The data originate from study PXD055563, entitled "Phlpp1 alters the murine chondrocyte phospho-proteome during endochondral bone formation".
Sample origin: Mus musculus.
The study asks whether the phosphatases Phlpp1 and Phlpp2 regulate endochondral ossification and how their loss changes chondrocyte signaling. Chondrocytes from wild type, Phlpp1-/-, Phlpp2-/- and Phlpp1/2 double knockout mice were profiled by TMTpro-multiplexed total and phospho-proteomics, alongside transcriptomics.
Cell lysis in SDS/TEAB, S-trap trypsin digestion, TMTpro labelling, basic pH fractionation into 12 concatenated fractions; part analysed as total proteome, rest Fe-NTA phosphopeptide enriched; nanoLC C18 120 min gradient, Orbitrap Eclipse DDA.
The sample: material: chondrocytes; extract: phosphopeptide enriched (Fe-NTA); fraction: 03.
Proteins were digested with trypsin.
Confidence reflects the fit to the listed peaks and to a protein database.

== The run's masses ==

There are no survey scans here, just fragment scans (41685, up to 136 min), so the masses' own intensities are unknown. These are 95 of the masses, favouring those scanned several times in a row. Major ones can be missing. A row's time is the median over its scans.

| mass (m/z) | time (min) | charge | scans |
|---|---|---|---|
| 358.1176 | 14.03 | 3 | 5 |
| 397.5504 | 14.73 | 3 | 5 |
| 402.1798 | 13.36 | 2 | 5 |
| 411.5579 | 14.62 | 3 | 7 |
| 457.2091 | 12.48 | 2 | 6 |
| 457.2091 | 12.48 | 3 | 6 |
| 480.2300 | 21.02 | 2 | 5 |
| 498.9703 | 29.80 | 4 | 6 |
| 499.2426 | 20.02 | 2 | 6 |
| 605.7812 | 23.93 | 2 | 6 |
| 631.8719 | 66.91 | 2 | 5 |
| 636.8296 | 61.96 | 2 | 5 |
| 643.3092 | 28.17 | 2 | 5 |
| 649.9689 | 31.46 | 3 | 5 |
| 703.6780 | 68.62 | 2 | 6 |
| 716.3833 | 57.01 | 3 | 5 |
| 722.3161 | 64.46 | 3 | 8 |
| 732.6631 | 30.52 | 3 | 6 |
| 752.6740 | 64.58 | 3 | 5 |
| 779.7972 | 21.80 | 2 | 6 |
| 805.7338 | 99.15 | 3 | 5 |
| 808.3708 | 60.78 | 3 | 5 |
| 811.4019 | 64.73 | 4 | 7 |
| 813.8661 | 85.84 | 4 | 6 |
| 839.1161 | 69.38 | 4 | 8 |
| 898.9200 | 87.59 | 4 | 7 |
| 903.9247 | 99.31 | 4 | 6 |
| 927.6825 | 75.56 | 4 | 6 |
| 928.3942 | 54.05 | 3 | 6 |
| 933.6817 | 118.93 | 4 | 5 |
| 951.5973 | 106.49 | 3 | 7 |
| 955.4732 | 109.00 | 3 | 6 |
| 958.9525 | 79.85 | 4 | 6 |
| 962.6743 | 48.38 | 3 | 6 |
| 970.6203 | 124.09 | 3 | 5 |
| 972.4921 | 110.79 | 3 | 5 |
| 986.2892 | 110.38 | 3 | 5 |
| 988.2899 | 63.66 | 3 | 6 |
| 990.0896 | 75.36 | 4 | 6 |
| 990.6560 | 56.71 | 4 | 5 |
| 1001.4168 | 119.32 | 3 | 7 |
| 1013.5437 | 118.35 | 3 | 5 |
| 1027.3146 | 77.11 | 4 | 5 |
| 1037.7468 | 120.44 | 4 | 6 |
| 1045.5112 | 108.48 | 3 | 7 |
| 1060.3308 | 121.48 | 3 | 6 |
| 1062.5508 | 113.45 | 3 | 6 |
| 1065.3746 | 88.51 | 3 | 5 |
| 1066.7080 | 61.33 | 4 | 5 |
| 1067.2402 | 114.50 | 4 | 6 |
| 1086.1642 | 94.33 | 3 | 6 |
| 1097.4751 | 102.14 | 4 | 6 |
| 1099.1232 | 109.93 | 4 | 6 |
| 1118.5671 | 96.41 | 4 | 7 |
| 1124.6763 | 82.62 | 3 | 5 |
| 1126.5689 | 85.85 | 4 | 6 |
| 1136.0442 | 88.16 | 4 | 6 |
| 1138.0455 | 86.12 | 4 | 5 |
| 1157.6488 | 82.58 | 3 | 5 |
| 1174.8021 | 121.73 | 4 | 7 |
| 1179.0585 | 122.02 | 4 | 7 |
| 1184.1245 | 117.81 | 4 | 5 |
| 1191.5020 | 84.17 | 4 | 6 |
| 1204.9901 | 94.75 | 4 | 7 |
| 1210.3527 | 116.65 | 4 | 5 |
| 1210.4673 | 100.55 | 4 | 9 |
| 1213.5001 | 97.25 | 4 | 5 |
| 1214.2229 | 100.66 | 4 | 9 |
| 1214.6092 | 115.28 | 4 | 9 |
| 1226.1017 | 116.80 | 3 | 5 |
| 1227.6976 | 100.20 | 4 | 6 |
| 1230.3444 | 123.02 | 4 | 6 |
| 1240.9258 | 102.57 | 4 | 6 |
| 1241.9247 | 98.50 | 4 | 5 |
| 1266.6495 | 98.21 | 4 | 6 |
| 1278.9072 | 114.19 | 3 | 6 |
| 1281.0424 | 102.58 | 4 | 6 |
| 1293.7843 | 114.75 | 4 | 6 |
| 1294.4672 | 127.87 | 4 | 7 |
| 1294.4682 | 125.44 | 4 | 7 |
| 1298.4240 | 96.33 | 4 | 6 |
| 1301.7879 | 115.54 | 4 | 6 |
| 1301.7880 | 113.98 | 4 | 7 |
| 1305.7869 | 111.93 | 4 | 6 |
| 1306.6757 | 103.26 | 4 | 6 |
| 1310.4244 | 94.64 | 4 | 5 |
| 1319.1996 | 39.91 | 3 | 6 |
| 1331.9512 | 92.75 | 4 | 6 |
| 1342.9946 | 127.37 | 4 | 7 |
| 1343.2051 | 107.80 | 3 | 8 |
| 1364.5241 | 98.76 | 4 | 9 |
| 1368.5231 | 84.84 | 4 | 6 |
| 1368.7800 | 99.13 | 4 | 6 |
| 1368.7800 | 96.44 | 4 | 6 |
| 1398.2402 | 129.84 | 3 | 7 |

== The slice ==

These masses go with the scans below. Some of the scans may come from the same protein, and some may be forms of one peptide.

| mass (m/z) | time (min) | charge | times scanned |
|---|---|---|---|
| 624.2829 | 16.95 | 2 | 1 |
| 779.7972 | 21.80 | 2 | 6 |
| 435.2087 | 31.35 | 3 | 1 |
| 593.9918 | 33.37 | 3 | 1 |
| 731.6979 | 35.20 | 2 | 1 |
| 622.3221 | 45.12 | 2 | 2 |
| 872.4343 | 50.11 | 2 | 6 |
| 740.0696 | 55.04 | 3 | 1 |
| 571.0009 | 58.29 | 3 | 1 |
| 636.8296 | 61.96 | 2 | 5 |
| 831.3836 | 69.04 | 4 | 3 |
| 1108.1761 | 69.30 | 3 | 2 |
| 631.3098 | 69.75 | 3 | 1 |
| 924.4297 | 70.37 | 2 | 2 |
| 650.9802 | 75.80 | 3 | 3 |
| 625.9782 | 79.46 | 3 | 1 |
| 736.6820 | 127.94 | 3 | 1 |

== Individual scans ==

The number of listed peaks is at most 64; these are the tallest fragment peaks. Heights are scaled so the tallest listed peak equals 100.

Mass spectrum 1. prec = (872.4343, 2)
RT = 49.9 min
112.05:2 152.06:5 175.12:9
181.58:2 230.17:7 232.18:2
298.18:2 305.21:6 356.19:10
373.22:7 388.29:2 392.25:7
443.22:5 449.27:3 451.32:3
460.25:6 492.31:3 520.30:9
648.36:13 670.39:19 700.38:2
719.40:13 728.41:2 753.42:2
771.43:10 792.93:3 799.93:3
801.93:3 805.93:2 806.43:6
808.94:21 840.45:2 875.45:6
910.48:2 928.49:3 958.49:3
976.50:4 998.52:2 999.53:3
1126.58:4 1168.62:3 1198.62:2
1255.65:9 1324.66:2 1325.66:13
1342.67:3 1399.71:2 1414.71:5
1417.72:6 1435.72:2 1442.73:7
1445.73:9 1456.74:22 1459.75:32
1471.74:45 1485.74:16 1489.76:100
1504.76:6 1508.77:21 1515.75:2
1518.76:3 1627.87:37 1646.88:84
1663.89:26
Peak identities:
| m/z | ion |
|---|---|
| 175.12 | y1 |
| 373.22 | y3 |
| 460.25 | y4 |
| 670.39 | y6 |
| 771.43 | y7 |
| 392.25 | b1 |
| 449.27 | b2 |
| 520.30 | b3 |
| 648.36 | b4 |
| 719.40 | b5 |
| 806.43 | b6 |
| 356.19 | y3-NH3 |
| 443.22 | y4-NH3 |
| 753.42 | y7-H2O |
| 840.45 | y8-H3PO4 |
| 998.52 | y10-H3PO4 |
| 1126.58 | y11-H3PO4 |
| 875.45 | b7-H3PO4 |
| 976.50 | b8-H3PO4 |
| 492.31 | a3 |
| 298.18 | PLS internal |
| 305.21 | whole tag |
Proposed peptide: [+304.2071]-SGAQASS[+79.9663]TPLSPTR, 90%; [+304.2071]-SGAQASST[+79.9663]PLSPTR, 5%
The site of the modification is ambiguous.
Source protein: Prelamin-A/C (Lmna, P48678)

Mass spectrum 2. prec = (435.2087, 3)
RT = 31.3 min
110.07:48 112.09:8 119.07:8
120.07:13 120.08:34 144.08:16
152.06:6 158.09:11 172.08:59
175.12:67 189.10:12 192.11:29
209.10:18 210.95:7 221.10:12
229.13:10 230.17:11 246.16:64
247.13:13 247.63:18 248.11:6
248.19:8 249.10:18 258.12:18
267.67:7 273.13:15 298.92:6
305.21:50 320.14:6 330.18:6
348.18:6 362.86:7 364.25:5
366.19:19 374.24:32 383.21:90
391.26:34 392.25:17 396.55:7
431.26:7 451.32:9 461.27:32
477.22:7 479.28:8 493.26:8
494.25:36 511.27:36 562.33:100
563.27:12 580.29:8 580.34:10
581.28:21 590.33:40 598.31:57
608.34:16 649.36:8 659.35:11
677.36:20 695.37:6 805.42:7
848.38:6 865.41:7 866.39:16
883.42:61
Peak identities:
| m/z | ion |
|---|---|
| 175.12 | y1 |
| 246.16 | y2 |
| 383.21 | y3 |
| 192.11 | y3²⁺ |
| 511.27 | y4 |
| 598.31 | y5 |
| 392.25 | b1 |
| 158.09 | y1-NH3 |
| 229.13 | y2-NH3 |
| 366.19 | y3-NH3 |
| 493.26 | y4-H2O |
| 494.25 | y4-NH3 |
| 247.63 | y4-NH3²⁺ |
| 580.29 | y5-H2O |
| 581.28 | y5-NH3 |
| 461.27 | b2-H3PO4 |
| 608.34 | b3-H3PO4 |
| 695.37 | b4-H3PO4 |
| 364.25 | a1 |
| 209.10 | HA internal |
| 110.07 | imm. H |
| 112.09 | imm. R-NH3 |
| 120.08 | imm. F |
| 305.21 | whole tag |
Proposed peptide: [+304.2071]-SS[+79.9663]FSQHAR, 90%; [+304.2071]-S[+79.9663]SFSQHAR, 10%
The site of the modification is ambiguous.
Source protein: Prelamin-A/C (Lmna, P48678)

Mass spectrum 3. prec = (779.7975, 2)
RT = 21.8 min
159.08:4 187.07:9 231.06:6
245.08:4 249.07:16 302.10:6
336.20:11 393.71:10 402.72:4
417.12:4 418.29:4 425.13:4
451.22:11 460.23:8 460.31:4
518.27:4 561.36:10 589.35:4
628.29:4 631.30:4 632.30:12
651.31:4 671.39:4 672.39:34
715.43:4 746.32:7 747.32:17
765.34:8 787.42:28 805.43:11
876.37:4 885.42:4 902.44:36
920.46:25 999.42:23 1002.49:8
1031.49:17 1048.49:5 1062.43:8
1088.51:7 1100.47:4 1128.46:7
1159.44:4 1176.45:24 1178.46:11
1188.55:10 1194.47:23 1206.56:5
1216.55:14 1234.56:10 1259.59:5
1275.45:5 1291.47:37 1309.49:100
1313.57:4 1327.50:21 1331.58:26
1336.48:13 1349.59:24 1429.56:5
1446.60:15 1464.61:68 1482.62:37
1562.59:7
Peak identities: no ion series assigned
Proposed peptide: unidentified

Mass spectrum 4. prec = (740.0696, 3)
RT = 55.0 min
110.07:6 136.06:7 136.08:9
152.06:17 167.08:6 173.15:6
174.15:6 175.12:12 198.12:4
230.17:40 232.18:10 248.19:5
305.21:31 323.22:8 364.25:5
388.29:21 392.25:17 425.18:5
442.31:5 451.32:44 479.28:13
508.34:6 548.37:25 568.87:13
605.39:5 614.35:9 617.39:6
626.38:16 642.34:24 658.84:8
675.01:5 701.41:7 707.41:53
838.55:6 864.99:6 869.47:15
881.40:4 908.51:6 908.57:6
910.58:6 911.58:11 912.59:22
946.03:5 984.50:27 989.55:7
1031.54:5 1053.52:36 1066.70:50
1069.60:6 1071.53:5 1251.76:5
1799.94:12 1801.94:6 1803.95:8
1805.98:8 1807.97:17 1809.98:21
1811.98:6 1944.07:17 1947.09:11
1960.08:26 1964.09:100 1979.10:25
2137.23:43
Peak identities:
| m/z | ion |
|---|---|
| 451.32 | y1 |
| 442.31 | y2²⁺ |
| 392.25 | b1 |
| 479.28 | b2 |
| 642.34 | b3 |
| 869.47 | b5 |
| 984.50 | b6 |
| 568.87 | y5-H3PO4²⁺ |
| 1251.76 | y6-H3PO4 |
| 626.38 | y6-H3PO4²⁺ |
| 864.99 | y10-H3PO4²⁺ |
| 1053.52 | b7-H3PO4 |
| 364.25 | a1 |
| 614.35 | a3 |
| 707.41 | precursor-H3PO4³⁺ |
| 617.39 | PSK[+304.2071] internal |
| 136.08 | imm. Y |
| 305.21 | whole tag |
Proposed peptide: [+304.2071]-SSYVQDS[+79.9663]PSK[+304.2071]K[+304.2071], 60%; [+304.2071]-SSYVQDSPS[+79.9663]K[+304.2071]K[+304.2071], 35%
The site of the modification is ambiguous.
Source protein: mRNA cap guanine-N(7) methyltransferase (Rnmt, Q9D0L8)

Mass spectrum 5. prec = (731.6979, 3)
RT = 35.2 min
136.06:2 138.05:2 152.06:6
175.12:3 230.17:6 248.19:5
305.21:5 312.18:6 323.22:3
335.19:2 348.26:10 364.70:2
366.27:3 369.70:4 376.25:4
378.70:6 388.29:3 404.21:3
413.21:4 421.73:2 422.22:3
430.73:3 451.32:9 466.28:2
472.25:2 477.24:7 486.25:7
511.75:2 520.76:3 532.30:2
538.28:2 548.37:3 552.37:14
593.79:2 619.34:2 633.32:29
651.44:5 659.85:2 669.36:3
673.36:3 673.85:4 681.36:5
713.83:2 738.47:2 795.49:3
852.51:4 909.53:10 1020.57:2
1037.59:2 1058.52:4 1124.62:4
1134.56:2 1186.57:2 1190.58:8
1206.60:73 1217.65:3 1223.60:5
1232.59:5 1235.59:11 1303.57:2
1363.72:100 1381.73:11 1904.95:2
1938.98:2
Peak identities:
| m/z | ion |
|---|---|
| 451.32 | y1 |
| 552.37 | y2 |
| 651.44 | y3 |
| 738.47 | y4 |
| 795.49 | y5 |
| 852.51 | y6 |
| 909.53 | y7 |
| 1037.59 | y8 |
| 1124.62 | y9 |
| 376.25 | b1 |
| 1020.57 | y8-NH3 |
| 532.30 | b3-H3PO4 |
| 669.36 | b4-H3PO4 |
| 335.19 | b4-H3PO4²⁺ |
| 378.70 | b5-H3PO4²⁺ |
| 422.22 | b6-H3PO4²⁺ |
| 486.25 | b7-H3PO4²⁺ |
| 1058.52 | b8-H3PO4 |
| 1186.57 | b9-H3PO4 |
| 593.79 | b9-H3PO4²⁺ |
| 348.26 | a1 |
| 305.21 | whole tag |
Proposed peptide: [+304.2071]-ASS[+79.9663]HSSQSQGGGSVTK[+304.2071], 60%; [+304.2071]-AS[+79.9663]SHSSQSQGGGSVTK[+304.2071], 35%
The site of the modification is ambiguous.
Source protein: Prelamin-A/C (Lmna, P48678)

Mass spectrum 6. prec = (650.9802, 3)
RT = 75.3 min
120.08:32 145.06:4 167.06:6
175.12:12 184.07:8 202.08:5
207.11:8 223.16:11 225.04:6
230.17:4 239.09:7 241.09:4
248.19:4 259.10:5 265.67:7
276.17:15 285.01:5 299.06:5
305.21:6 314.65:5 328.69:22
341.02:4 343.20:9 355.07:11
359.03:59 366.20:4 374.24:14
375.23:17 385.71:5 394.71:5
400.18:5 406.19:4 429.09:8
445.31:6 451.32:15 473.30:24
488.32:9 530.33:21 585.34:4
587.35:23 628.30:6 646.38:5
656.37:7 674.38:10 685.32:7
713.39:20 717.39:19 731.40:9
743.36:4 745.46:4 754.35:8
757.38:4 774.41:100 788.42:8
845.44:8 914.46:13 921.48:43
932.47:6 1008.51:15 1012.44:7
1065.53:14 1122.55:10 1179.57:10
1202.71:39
Peak identities:
| m/z | ion |
|---|---|
| 175.12 | y1 |
| 276.17 | y2 |
| 375.23 | y3 |
| 488.32 | y4 |
| 717.39 | y6 |
| 774.41 | y7 |
| 921.48 | y8 |
| 1008.51 | y9 |
| 1065.53 | y10 |
| 1122.55 | y11 |
| 1179.57 | y12 |
| 628.30 | b3 |
| 685.32 | b4 |
| 585.34 | y5-NH3 |
| 757.38 | y7-NH3 |
| 473.30 | b2-H3PO4 |
| 530.33 | b3-H3PO4 |
| 587.35 | b4-H3PO4 |
| 674.38 | b5-H3PO4 |
| 754.35 | b5-H2O |
| 731.40 | b6-H3PO4 |
| 788.42 | b7-H3PO4 |
| 845.44 | b8-H3PO4 |
| 932.47 | b9-H3PO4 |
| 1012.44 | b9-H2O |
| 145.06 | GS internal |
| 184.07 | GGS-H2O internal |
| 202.08 | GGS internal |
| 259.10 | GGSG internal |
| 400.18 | GDNL internal |
| 120.08 | imm. F |
| 305.21 | whole tag |
Proposed peptide: [+304.2071]-S[+79.9663]VGGSGGGSFGDNLVTR, 99%
Source protein: Prelamin-A/C (Lmna, P48678)

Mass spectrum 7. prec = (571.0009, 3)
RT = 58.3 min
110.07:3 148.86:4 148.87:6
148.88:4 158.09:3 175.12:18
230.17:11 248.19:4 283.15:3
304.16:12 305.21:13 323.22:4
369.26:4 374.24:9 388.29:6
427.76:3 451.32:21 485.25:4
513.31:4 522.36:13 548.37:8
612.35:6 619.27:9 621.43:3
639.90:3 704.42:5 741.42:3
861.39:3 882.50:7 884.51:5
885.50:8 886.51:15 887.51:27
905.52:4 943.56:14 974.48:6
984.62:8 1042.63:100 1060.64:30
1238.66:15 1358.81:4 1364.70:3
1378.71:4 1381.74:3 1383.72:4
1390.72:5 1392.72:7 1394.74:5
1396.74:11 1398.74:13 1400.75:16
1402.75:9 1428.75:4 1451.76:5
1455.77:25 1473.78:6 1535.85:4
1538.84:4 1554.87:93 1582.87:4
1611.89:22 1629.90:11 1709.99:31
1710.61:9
Peak identities:
| m/z | ion |
|---|---|
| 175.12 | y1 |
| 304.16 | y2 |
| 619.27 | y5 |
| 861.39 | y7 |
| 974.48 | y8 |
| 369.26 | b1²⁺ |
| 639.90 | b6²⁺ |
| 704.42 | b7²⁺ |
| 158.09 | y1-NH3 |
| 305.21 | whole tag |
Proposed peptide: [+304.2071]-K[+304.2071]LLEGEEER, 90%
Source protein: Prelamin-A/C (Lmna, P48678) (or a close relative)

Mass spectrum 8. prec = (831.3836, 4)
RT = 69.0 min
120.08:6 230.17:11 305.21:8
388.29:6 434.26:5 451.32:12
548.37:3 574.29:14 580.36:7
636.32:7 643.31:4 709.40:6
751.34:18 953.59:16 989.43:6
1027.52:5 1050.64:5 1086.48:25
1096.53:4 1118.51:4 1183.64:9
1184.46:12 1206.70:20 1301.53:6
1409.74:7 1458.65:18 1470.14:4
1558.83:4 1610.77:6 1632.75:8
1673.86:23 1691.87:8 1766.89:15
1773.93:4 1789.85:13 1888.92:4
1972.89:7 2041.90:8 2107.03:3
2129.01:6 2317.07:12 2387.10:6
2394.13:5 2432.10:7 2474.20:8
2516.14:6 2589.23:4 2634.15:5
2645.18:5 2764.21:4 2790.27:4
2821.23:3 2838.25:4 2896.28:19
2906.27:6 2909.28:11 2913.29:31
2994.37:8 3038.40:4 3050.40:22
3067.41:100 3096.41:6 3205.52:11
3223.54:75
Peak identities:
| m/z | ion |
|---|---|
| 574.29 | y5 |
| 1184.46 | y11 |
| 953.59 | b3 |
| 1050.64 | b4 |
| 1789.85 | b11 |
| 1888.92 | b12 |
| 643.31 | y6-H3PO4 |
| 989.43 | y10-H3PO4 |
| 1086.48 | y11-H3PO4 |
| 1206.70 | b6-H3PO4 |
| 1691.87 | b11-H3PO4 |
| 2913.29 | b22-H2O |
| 120.08 | imm. F |
| 305.21 | whole tag |
Proposed peptide: [+304.2071]-SK[+304.2071]EPSS[+79.9663]PGTDDVFTPGSSDS[+79.9663]PSSQR picked at isotope +2, 50%; [+304.2071]-SK[+304.2071]EPS[+79.9663]SPGTDDVFTPGSSDS[+79.9663]PSSQR picked at isotope +2, 20%
The site of the modification is ambiguous.
Source protein: Sodium/hydrogen exchanger 1 (Slc9a1, Q61165), if the peptide is right

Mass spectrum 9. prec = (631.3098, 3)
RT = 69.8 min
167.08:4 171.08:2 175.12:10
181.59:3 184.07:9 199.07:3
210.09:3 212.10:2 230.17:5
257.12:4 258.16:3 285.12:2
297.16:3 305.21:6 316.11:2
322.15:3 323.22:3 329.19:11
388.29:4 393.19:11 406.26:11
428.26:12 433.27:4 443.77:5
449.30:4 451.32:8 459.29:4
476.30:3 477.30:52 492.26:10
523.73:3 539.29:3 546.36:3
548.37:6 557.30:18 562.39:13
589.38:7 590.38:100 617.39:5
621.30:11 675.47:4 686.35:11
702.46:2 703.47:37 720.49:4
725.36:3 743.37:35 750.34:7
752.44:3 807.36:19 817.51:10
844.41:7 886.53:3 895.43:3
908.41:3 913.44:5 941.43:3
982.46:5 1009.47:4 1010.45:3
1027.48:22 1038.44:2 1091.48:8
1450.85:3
Peak identities:
| m/z | ion |
|---|---|
| 175.12 | y1 |
| 322.15 | y2 |
| 393.19 | y3 |
| 492.26 | y4 |
| 621.30 | y5 |
| 750.34 | y6 |
| 807.36 | y7 |
| 908.41 | y8 |
| 406.26 | b1 |
| 477.30 | b2 |
| 590.38 | b3 |
| 703.47 | b4 |
| 817.51 | b5 |
| 258.16 | y2-CH4SO |
| 329.19 | y3-CH4SO |
| 428.26 | y4-CH4SO |
| 557.30 | y5-CH4SO |
| 686.35 | y6-CH4SO |
| 743.37 | y7-CH4SO |
| 844.41 | y8-CH4SO |
| 1091.48 | y10-H3PO4 |
| 459.29 | b2-H2O |
| 886.53 | b6-H3PO4 |
| 449.30 | a2 |
| 562.39 | a3 |
| 675.47 | a4 |
| 316.11 | GEE internal |
| 305.21 | whole tag |
Proposed peptide: [+304.2071]-TALINS[+79.9663]TGEEVAM[+15.9949]R, 99%
Source protein: Prelamin-A/C (Lmna, P48678)

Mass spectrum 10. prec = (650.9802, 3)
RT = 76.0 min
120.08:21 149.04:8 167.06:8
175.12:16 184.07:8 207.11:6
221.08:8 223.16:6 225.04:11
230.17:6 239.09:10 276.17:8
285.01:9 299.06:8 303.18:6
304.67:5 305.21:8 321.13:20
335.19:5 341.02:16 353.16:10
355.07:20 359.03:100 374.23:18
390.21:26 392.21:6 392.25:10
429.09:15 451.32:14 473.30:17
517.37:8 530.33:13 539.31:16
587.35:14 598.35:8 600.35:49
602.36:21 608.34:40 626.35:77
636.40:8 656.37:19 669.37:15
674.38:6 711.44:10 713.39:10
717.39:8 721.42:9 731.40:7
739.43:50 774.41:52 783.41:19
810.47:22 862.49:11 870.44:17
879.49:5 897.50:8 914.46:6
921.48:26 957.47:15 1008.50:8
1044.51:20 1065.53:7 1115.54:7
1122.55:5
Same precursor as scan 6. The peaks in common include that scan's y1, y2, y6, y7, y8, y9, y10 and y11.
Peak identities:
| m/z | ion |
|---|---|
| 175.12 | y1 |
| 276.17 | y2 |
| 602.36 | y5 |
| 717.39 | y6 |
| 774.41 | y7 |
| 921.48 | y8 |
| 1008.50 | y9 |
| 1065.53 | y10 |
| 1122.55 | y11 |
| 473.30 | b2-H3PO4 |
| 530.33 | b3-H3PO4 |
| 587.35 | b4-H3PO4 |
| 674.38 | b5-H3PO4 |
| 731.40 | b6-H3PO4 |
| 120.08 | imm. F |
| 305.21 | whole tag |
Proposed peptide: [+304.2071]-S[+79.9663]VGGSGGGSFGDNLVTR, 98%
Source protein: Prelamin-A/C (Lmna, P48678)

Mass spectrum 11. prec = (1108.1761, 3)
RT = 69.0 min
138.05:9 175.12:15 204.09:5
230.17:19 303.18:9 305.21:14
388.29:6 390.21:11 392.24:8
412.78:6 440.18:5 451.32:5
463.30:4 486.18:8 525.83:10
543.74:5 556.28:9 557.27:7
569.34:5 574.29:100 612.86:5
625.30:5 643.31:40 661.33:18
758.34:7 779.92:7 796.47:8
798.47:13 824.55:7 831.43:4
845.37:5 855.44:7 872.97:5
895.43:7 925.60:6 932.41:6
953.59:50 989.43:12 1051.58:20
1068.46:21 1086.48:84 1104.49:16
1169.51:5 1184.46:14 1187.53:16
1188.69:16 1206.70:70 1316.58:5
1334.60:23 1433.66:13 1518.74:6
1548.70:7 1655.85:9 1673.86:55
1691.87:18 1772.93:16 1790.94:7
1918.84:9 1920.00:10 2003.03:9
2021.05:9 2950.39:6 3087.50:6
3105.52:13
Peak identities:
| m/z | ion |
|---|---|
| 175.12 | y1 |
| 303.18 | y2 |
| 390.21 | y3 |
| 574.29 | y5 |
| 1184.46 | y11 |
| 392.24 | b1 |
| 824.55 | b2 |
| 412.78 | b2²⁺ |
| 953.59 | b3 |
| 525.83 | b4²⁺ |
| 569.34 | b5²⁺ |
| 895.43 | b11²⁺ |
| 556.28 | y5-H2O |
| 557.27 | y5-NH3 |
| 643.31 | y6-H3PO4 |
| 758.34 | y7-H3PO4 |
| 845.37 | y8-H3PO4 |
| 932.41 | y9-H3PO4 |
| 989.43 | y10-H3PO4 |
| 1086.48 | y11-H3PO4 |
| 543.74 | y11-H3PO4²⁺ |
| 1187.53 | y12-H3PO4 |
| 1334.60 | y13-H3PO4 |
| 1433.66 | y14-H3PO4 |
| 1548.70 | y15-H3PO4 |
| 1918.84 | y19-H3PO4 |
| 1206.70 | b6-H3PO4 |
| 1691.87 | b11-H3PO4 |
| 1790.94 | b12-H3PO4 |
| 925.60 | a3 |
| 486.18 | PGTDD internal |
| 305.21 | whole tag |
Proposed peptide: [+304.2071]-SK[+304.2071]EPSS[+79.9663]PGTDDVFTPGSSDS[+79.9663]PSSQR picked at isotope +2, 65%; [+304.2071]-SK[+304.2071]EPSSPGT[+79.9663]DDVFTPGSSDS[+79.9663]PSSQR picked at isotope +2, 10%; [+304.2071]-SK[+304.2071]EPSS[+79.9663]PGTDDVFTPGSS[+79.9663]DSPSSQR picked at isotope +2, 10%
The site of the modification is ambiguous.
Source protein: Sodium/hydrogen exchanger 1 (Slc9a1, Q61165)

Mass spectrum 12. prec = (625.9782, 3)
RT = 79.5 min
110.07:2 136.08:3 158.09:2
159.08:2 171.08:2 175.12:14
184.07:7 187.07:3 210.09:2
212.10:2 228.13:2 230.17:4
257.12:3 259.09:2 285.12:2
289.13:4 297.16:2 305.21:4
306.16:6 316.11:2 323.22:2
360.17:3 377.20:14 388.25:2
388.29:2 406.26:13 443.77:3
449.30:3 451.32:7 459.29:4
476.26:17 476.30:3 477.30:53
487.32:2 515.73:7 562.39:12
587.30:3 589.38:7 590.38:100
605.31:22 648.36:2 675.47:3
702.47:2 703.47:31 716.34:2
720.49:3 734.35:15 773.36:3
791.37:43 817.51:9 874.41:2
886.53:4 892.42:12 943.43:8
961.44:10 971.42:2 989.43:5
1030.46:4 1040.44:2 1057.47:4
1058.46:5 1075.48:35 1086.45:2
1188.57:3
Relative to scan 9, the neutral mass is about 15.99 Da lighter. Recurring here: that scan's b1, b2, b3, b4, b5 and y1. Shifted by that mass: scan 9's y2 to 306.16, y3 to 377.20, y4 to 476.26, y5 to 605.31, y6 to 734.35.
Peak identities:
| m/z | ion |
|---|---|
| 175.12 | y1 |
| 306.16 | y2 |
| 377.20 | y3 |
| 476.26 | y4 |
| 605.31 | y5 |
| 734.35 | y6 |
| 791.37 | y7 |
| 892.42 | y8 |
| 406.26 | b1 |
| 477.30 | b2 |
| 590.38 | b3 |
| 703.47 | b4 |
| 817.51 | b5 |
| 158.09 | y1-NH3 |
| 289.13 | y2-NH3 |
| 360.17 | y3-NH3 |
| 587.30 | y5-H2O |
| 716.34 | y6-H2O |
| 773.36 | y7-H2O |
| 874.41 | y8-H2O |
| 961.44 | y9-H3PO4 |
| 1075.48 | y10-H3PO4 |
| 1188.57 | y11-H3PO4 |
| 459.29 | b2-H2O |
| 886.53 | b6-H3PO4 |
| 449.30 | a2 |
| 562.39 | a3 |
| 675.47 | a4 |
| 159.08 | TG internal |
| 187.07 | GE internal |
| 228.13 | IN internal |
| 259.09 | EE internal |
| 316.11 | GEE internal |
| 305.21 | whole tag |
Proposed peptide: [+304.2071]-TALINS[+79.9663]TGEEVAMR, 99%
Source protein: Prelamin-A/C (Lmna, P48678)

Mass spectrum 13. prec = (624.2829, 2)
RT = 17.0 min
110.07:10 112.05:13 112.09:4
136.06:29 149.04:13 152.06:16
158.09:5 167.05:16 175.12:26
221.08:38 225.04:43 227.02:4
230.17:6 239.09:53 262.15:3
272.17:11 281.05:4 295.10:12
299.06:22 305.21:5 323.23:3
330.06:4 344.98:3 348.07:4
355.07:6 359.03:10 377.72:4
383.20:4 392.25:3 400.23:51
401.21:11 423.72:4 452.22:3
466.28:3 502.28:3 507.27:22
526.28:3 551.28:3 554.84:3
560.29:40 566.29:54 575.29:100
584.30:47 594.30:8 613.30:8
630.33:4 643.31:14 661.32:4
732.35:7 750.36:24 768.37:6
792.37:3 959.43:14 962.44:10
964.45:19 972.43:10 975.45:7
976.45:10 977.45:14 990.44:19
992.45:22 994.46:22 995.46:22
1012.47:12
Peak identities:
| m/z | ion |
|---|---|
| 175.12 | y1 |
| 392.25 | b1 |
| 507.27 | b2 |
| 594.30 | b3 |
| 158.09 | y1-NH3 |
| 643.31 | y6-H3PO4 |
| 575.29 | precursor-H3PO4²⁺ |
| 112.09 | imm. R-NH3 |
| 305.21 | whole tag |
Proposed peptide: [+304.2071]-SDSPS[+79.9663]SQR, 65%; [+304.2071]-SDSPSS[+79.9663]QR, 25%
The site of the modification is ambiguous.
Source protein: Sodium/hydrogen exchanger 1 (Slc9a1, Q61165) (or a close relative)

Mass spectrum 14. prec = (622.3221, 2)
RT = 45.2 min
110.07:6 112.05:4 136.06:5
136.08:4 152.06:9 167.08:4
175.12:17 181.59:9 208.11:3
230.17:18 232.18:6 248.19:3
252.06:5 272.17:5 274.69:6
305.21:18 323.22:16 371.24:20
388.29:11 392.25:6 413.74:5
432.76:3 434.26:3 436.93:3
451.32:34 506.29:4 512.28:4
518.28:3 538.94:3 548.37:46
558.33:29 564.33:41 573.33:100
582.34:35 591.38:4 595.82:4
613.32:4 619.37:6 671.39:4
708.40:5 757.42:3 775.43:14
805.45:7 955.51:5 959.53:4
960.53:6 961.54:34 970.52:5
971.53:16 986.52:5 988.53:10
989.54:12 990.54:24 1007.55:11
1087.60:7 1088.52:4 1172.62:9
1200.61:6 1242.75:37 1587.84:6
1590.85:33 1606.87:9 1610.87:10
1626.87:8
Peak identities:
| m/z | ion |
|---|---|
| 175.12 | y1 |
| 371.24 | y3 |
| 392.25 | b1 |
| 506.29 | b2 |
| 619.37 | b3 |
| 775.43 | b5-H3PO4 |
| 591.38 | a3 |
| 573.33 | precursor-H3PO4²⁺ |
| 613.32 | precursor-H2O²⁺ |
| 305.21 | whole tag |
Proposed peptide: [+304.2071]-SNLSS[+79.9663]PVR, 85%; [+304.2071]-SNLS[+79.9663]SPVR, 10%
The site of the modification is ambiguous.
Source protein: Centromere protein R (Itgb3bp, Q9CQ82)

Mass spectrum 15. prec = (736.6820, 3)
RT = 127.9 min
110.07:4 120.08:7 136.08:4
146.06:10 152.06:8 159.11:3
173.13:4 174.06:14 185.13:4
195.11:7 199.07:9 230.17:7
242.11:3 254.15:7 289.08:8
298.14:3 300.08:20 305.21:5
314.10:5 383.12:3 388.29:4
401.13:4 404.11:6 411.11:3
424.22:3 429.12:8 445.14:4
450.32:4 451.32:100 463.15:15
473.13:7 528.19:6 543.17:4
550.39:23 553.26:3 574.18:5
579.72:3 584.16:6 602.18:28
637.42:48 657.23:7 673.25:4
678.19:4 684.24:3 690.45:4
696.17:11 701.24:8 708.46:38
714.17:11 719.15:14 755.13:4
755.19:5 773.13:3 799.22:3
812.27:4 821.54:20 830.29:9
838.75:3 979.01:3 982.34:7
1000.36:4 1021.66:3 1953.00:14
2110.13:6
Peak identities:
| m/z | ion |
|---|---|
| 451.32 | y1 |
| 550.39 | y2 |
| 637.42 | y3 |
| 708.46 | y4 |
| 821.54 | y5 |
| 1021.66 | y7 |
| 174.06 | b1 |
| 289.08 | b2 |
| 404.11 | b3 |
| 799.22 | b6 |
| 690.45 | y4-H2O |
| 473.13 | b4-H3PO4 |
| 602.18 | b5-H3PO4 |
| 701.24 | b6-H3PO4 |
| 830.29 | b7-H3PO4 |
| 146.06 | a1 |
| 185.13 | LA internal |
| 305.21 | whole tag |
Proposed peptide: [+42.0106]-MDDS[+79.9663]EVESTASILASVK[+304.2071], 98%
Source protein: Catenin delta-1 (Ctnnd1, P30999)

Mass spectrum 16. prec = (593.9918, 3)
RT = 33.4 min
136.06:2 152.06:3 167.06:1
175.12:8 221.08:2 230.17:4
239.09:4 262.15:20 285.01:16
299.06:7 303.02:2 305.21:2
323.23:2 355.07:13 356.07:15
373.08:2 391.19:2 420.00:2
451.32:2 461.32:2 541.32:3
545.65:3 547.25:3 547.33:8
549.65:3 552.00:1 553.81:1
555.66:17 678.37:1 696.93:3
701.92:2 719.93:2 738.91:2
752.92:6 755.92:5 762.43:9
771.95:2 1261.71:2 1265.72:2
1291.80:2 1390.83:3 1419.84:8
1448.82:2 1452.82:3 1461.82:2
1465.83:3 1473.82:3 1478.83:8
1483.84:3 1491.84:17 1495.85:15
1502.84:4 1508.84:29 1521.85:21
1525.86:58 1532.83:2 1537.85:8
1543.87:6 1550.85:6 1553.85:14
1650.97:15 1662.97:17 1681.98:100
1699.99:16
Peak identities:
| m/z | ion |
|---|---|
| 175.12 | y1 |
| 262.15 | y2 |
| 391.19 | y3 |
| 461.32 | b1 |
| 547.25 | y5-H3PO4 |
| 1291.80 | b6-H3PO4 |
| 305.21 | whole tag |
Proposed peptide: [+304.2071]-RK[+304.2071]LES[+79.9663]SESR, 45%; [+304.2071]-RK[+304.2071]LESS[+79.9663]ESR, 45%
The site of the modification is ambiguous.
Source protein: Prelamin-A/C (Lmna, P48678)

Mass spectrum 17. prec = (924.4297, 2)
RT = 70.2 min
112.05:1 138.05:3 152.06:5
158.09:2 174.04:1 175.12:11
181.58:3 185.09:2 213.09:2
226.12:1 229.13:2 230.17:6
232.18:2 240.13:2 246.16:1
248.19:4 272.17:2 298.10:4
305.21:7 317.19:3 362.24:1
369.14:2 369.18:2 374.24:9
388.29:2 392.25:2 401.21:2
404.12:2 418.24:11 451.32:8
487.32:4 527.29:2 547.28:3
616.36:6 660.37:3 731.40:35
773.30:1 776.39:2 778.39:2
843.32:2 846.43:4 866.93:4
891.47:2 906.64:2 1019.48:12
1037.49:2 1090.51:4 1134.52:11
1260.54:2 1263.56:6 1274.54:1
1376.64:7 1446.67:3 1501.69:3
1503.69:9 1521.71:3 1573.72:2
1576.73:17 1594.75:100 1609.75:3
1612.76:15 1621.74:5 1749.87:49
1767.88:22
Peak identities:
| m/z | ion |
|---|---|
| 175.12 | y1 |
| 246.16 | y2 |
| 317.19 | y3 |
| 418.24 | y4 |
| 547.28 | y5 |
| 660.37 | y6 |
| 731.40 | y7 |
| 846.43 | y8 |
| 1134.52 | y10 |
| 1263.56 | y11 |
| 1376.64 | y12 |
| 158.09 | y1-NH3 |
| 229.13 | y2-NH3 |
| 401.21 | y4-NH3 |
| 487.32 | b2-H3PO4 |
| 616.36 | b3-H3PO4 |
| 776.39 | b4-H3PO4 |
| 1019.48 | b6-H3PO4 |
| 1090.51 | b7-H3PO4 |
| 404.12 | C[+57.0215]QD internal |
| 305.21 | whole tag |
Proposed peptide: [+304.2071]-S[+79.9663]LEC[+57.0215]QDALETAAR, 99%
Source protein: ATP-binding cassette sub-family C member 5 (Abcc5, Q9R1X5)

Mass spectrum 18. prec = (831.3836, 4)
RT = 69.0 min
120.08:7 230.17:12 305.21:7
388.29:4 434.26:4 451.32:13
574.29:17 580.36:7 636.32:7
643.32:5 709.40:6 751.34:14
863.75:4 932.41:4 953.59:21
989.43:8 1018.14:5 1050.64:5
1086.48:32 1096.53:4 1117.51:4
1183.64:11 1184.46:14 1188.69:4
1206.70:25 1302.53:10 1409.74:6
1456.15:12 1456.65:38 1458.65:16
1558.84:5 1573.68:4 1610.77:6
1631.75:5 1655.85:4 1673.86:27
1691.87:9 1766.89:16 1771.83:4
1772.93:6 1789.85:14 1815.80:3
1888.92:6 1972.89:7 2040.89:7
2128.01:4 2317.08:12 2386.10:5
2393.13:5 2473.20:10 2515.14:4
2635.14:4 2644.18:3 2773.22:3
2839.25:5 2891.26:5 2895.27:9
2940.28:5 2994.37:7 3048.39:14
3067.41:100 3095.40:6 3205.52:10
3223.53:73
Peak identities:
| m/z | ion |
|---|---|
| 574.29 | y5 |
| 1184.46 | y11 |
| 953.59 | b3 |
| 1050.64 | b4 |
| 1789.85 | b11 |
| 1888.92 | b12 |
| 1573.68 | b24²⁺ |
| 643.32 | y6-H3PO4 |
| 932.41 | y9-H3PO4 |
| 989.43 | y10-H3PO4 |
| 1086.48 | y11-H3PO4 |
| 1206.70 | b6-H3PO4 |
| 1691.87 | b11-H3PO4 |
| 1771.83 | b11-H2O |
| 3048.39 | b24-H3PO4 |
| 120.08 | imm. F |
| 305.21 | whole tag |
Proposed peptide: [+304.2071]-SK[+304.2071]EPSS[+79.9663]PGTDDVFTPGSSDS[+79.9663]PSSQR picked at isotope +2, 60%; [+304.2071]-SK[+304.2071]EPS[+79.9663]SPGTDDVFTPGSSDS[+79.9663]PSSQR picked at isotope +2, 20%
The site of the modification is ambiguous.
Source protein: Sodium/hydrogen exchanger 1 (Slc9a1, Q61165), if the peptide is right

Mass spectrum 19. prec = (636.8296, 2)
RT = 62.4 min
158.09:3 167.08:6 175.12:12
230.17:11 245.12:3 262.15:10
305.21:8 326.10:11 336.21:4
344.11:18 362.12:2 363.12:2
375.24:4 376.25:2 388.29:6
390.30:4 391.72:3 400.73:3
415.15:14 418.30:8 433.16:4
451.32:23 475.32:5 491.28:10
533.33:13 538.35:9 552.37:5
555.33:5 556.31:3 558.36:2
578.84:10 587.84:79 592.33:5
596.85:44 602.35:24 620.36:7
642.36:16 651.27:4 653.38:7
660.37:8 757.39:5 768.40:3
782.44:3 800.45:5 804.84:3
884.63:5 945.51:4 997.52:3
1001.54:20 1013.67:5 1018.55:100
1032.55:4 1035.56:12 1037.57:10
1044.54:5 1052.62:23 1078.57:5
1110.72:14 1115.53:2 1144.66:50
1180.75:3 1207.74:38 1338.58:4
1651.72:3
Peak identities:
| m/z | ion |
|---|---|
| 175.12 | y1 |
| 262.15 | y2 |
| 375.24 | y3 |
| 418.30 | b1 |
| 533.33 | b2 |
| 158.09 | y1-NH3 |
| 245.12 | y2-NH3 |
| 555.33 | y5-H2O |
| 556.31 | y5-NH3 |
| 642.36 | y6-H3PO4 |
| 757.39 | y7-H3PO4 |
| 602.35 | b3-H3PO4 |
| 800.45 | b5-H3PO4 |
| 390.30 | a1 |
| 587.84 | precursor-H3PO4²⁺ |
| 305.21 | whole tag |
Proposed peptide: [+304.2071]-LDS[+79.9663]PTLSR, 65%; [+304.2071]-LDSPT[+79.9663]LSR, 30%
The site of the modification is ambiguous.
Source protein: Sodium/hydrogen exchanger 1 (Slc9a1, Q61165)

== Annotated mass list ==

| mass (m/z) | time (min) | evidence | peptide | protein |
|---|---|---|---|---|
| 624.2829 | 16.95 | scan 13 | [+304.2071]-SDSPS[+79.9663]SQR (site uncertain) | Slc9a1 (or a close relative) |
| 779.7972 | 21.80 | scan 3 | unknown | - |
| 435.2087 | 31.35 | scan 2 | [+304.2071]-SS[+79.9663]FSQHAR (site uncertain) | Lmna |
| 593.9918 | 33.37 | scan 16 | [+304.2071]-RK[+304.2071]LES[+79.9663]SESR (site uncertain) | Lmna |
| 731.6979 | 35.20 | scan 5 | [+304.2071]-ASS[+79.9663]HSSQSQGGGSVTK[+304.2071] (site uncertain) | Lmna |
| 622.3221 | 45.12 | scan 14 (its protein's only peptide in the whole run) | [+304.2071]-SNLSS[+79.9663]PVR (site uncertain) | Itgb3bp (rests on one peptide) |
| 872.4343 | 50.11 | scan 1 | [+304.2071]-SGAQASS[+79.9663]TPLSPTR (site uncertain) | Lmna |
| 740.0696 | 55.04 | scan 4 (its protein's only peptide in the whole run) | [+304.2071]-SSYVQDS[+79.9663]PSK[+304.2071]K[+304.2071] (site uncertain) | Rnmt (rests on one peptide) |
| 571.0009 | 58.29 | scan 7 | [+304.2071]-K[+304.2071]LLEGEEER | Lmna (or a close relative) |
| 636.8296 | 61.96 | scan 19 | [+304.2071]-LDS[+79.9663]PTLSR (site uncertain) | Slc9a1 |
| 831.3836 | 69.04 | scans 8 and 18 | [+304.2071]-SK[+304.2071]EPSS[+79.9663]PGTDDVFTPGSSDS[+79.9663]PSSQR picked at isotope +2 (uncertain) | Slc9a1, if the peptide is right |
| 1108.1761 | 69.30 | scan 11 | [+304.2071]-SK[+304.2071]EPSS[+79.9663]PGTDDVFTPGSSDS[+79.9663]PSSQR picked at isotope +2 (site uncertain) | Slc9a1 |
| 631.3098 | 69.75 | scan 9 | [+304.2071]-TALINS[+79.9663]TGEEVAM[+15.9949]R | Lmna |
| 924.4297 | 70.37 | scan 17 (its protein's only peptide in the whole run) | [+304.2071]-S[+79.9663]LEC[+57.0215]QDALETAAR | Abcc5 (rests on one peptide) |
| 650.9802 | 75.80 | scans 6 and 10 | [+304.2071]-S[+79.9663]VGGSGGGSFGDNLVTR | Lmna |
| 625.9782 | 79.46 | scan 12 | [+304.2071]-TALINS[+79.9663]TGEEVAMR | Lmna |
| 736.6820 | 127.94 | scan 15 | [+42.0106]-MDDS[+79.9663]EVESTASILASVK[+304.2071] | Ctnnd1 |

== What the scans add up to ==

- Scans 1, 2, 5, 6, 7, 9, 10, 12 and 16: 7 peptides of Prelamin-A/C (Lmna, P48678). These scans cover residues 12-25, 378-386, 402-417, 419-435, 528-541 and 629-645 of its 665 residues. 1 of the peptides could also come from a close relative.
- Scans 11, 13 and 19: 3 peptides of Sodium/hydrogen exchanger 1 (Slc9a1, Q61165). These scans cover residues 695-702 and 771-795 of its 820 residues. 1 of the peptides could also come from a close relative. Scans 8 and 18 may belong here too.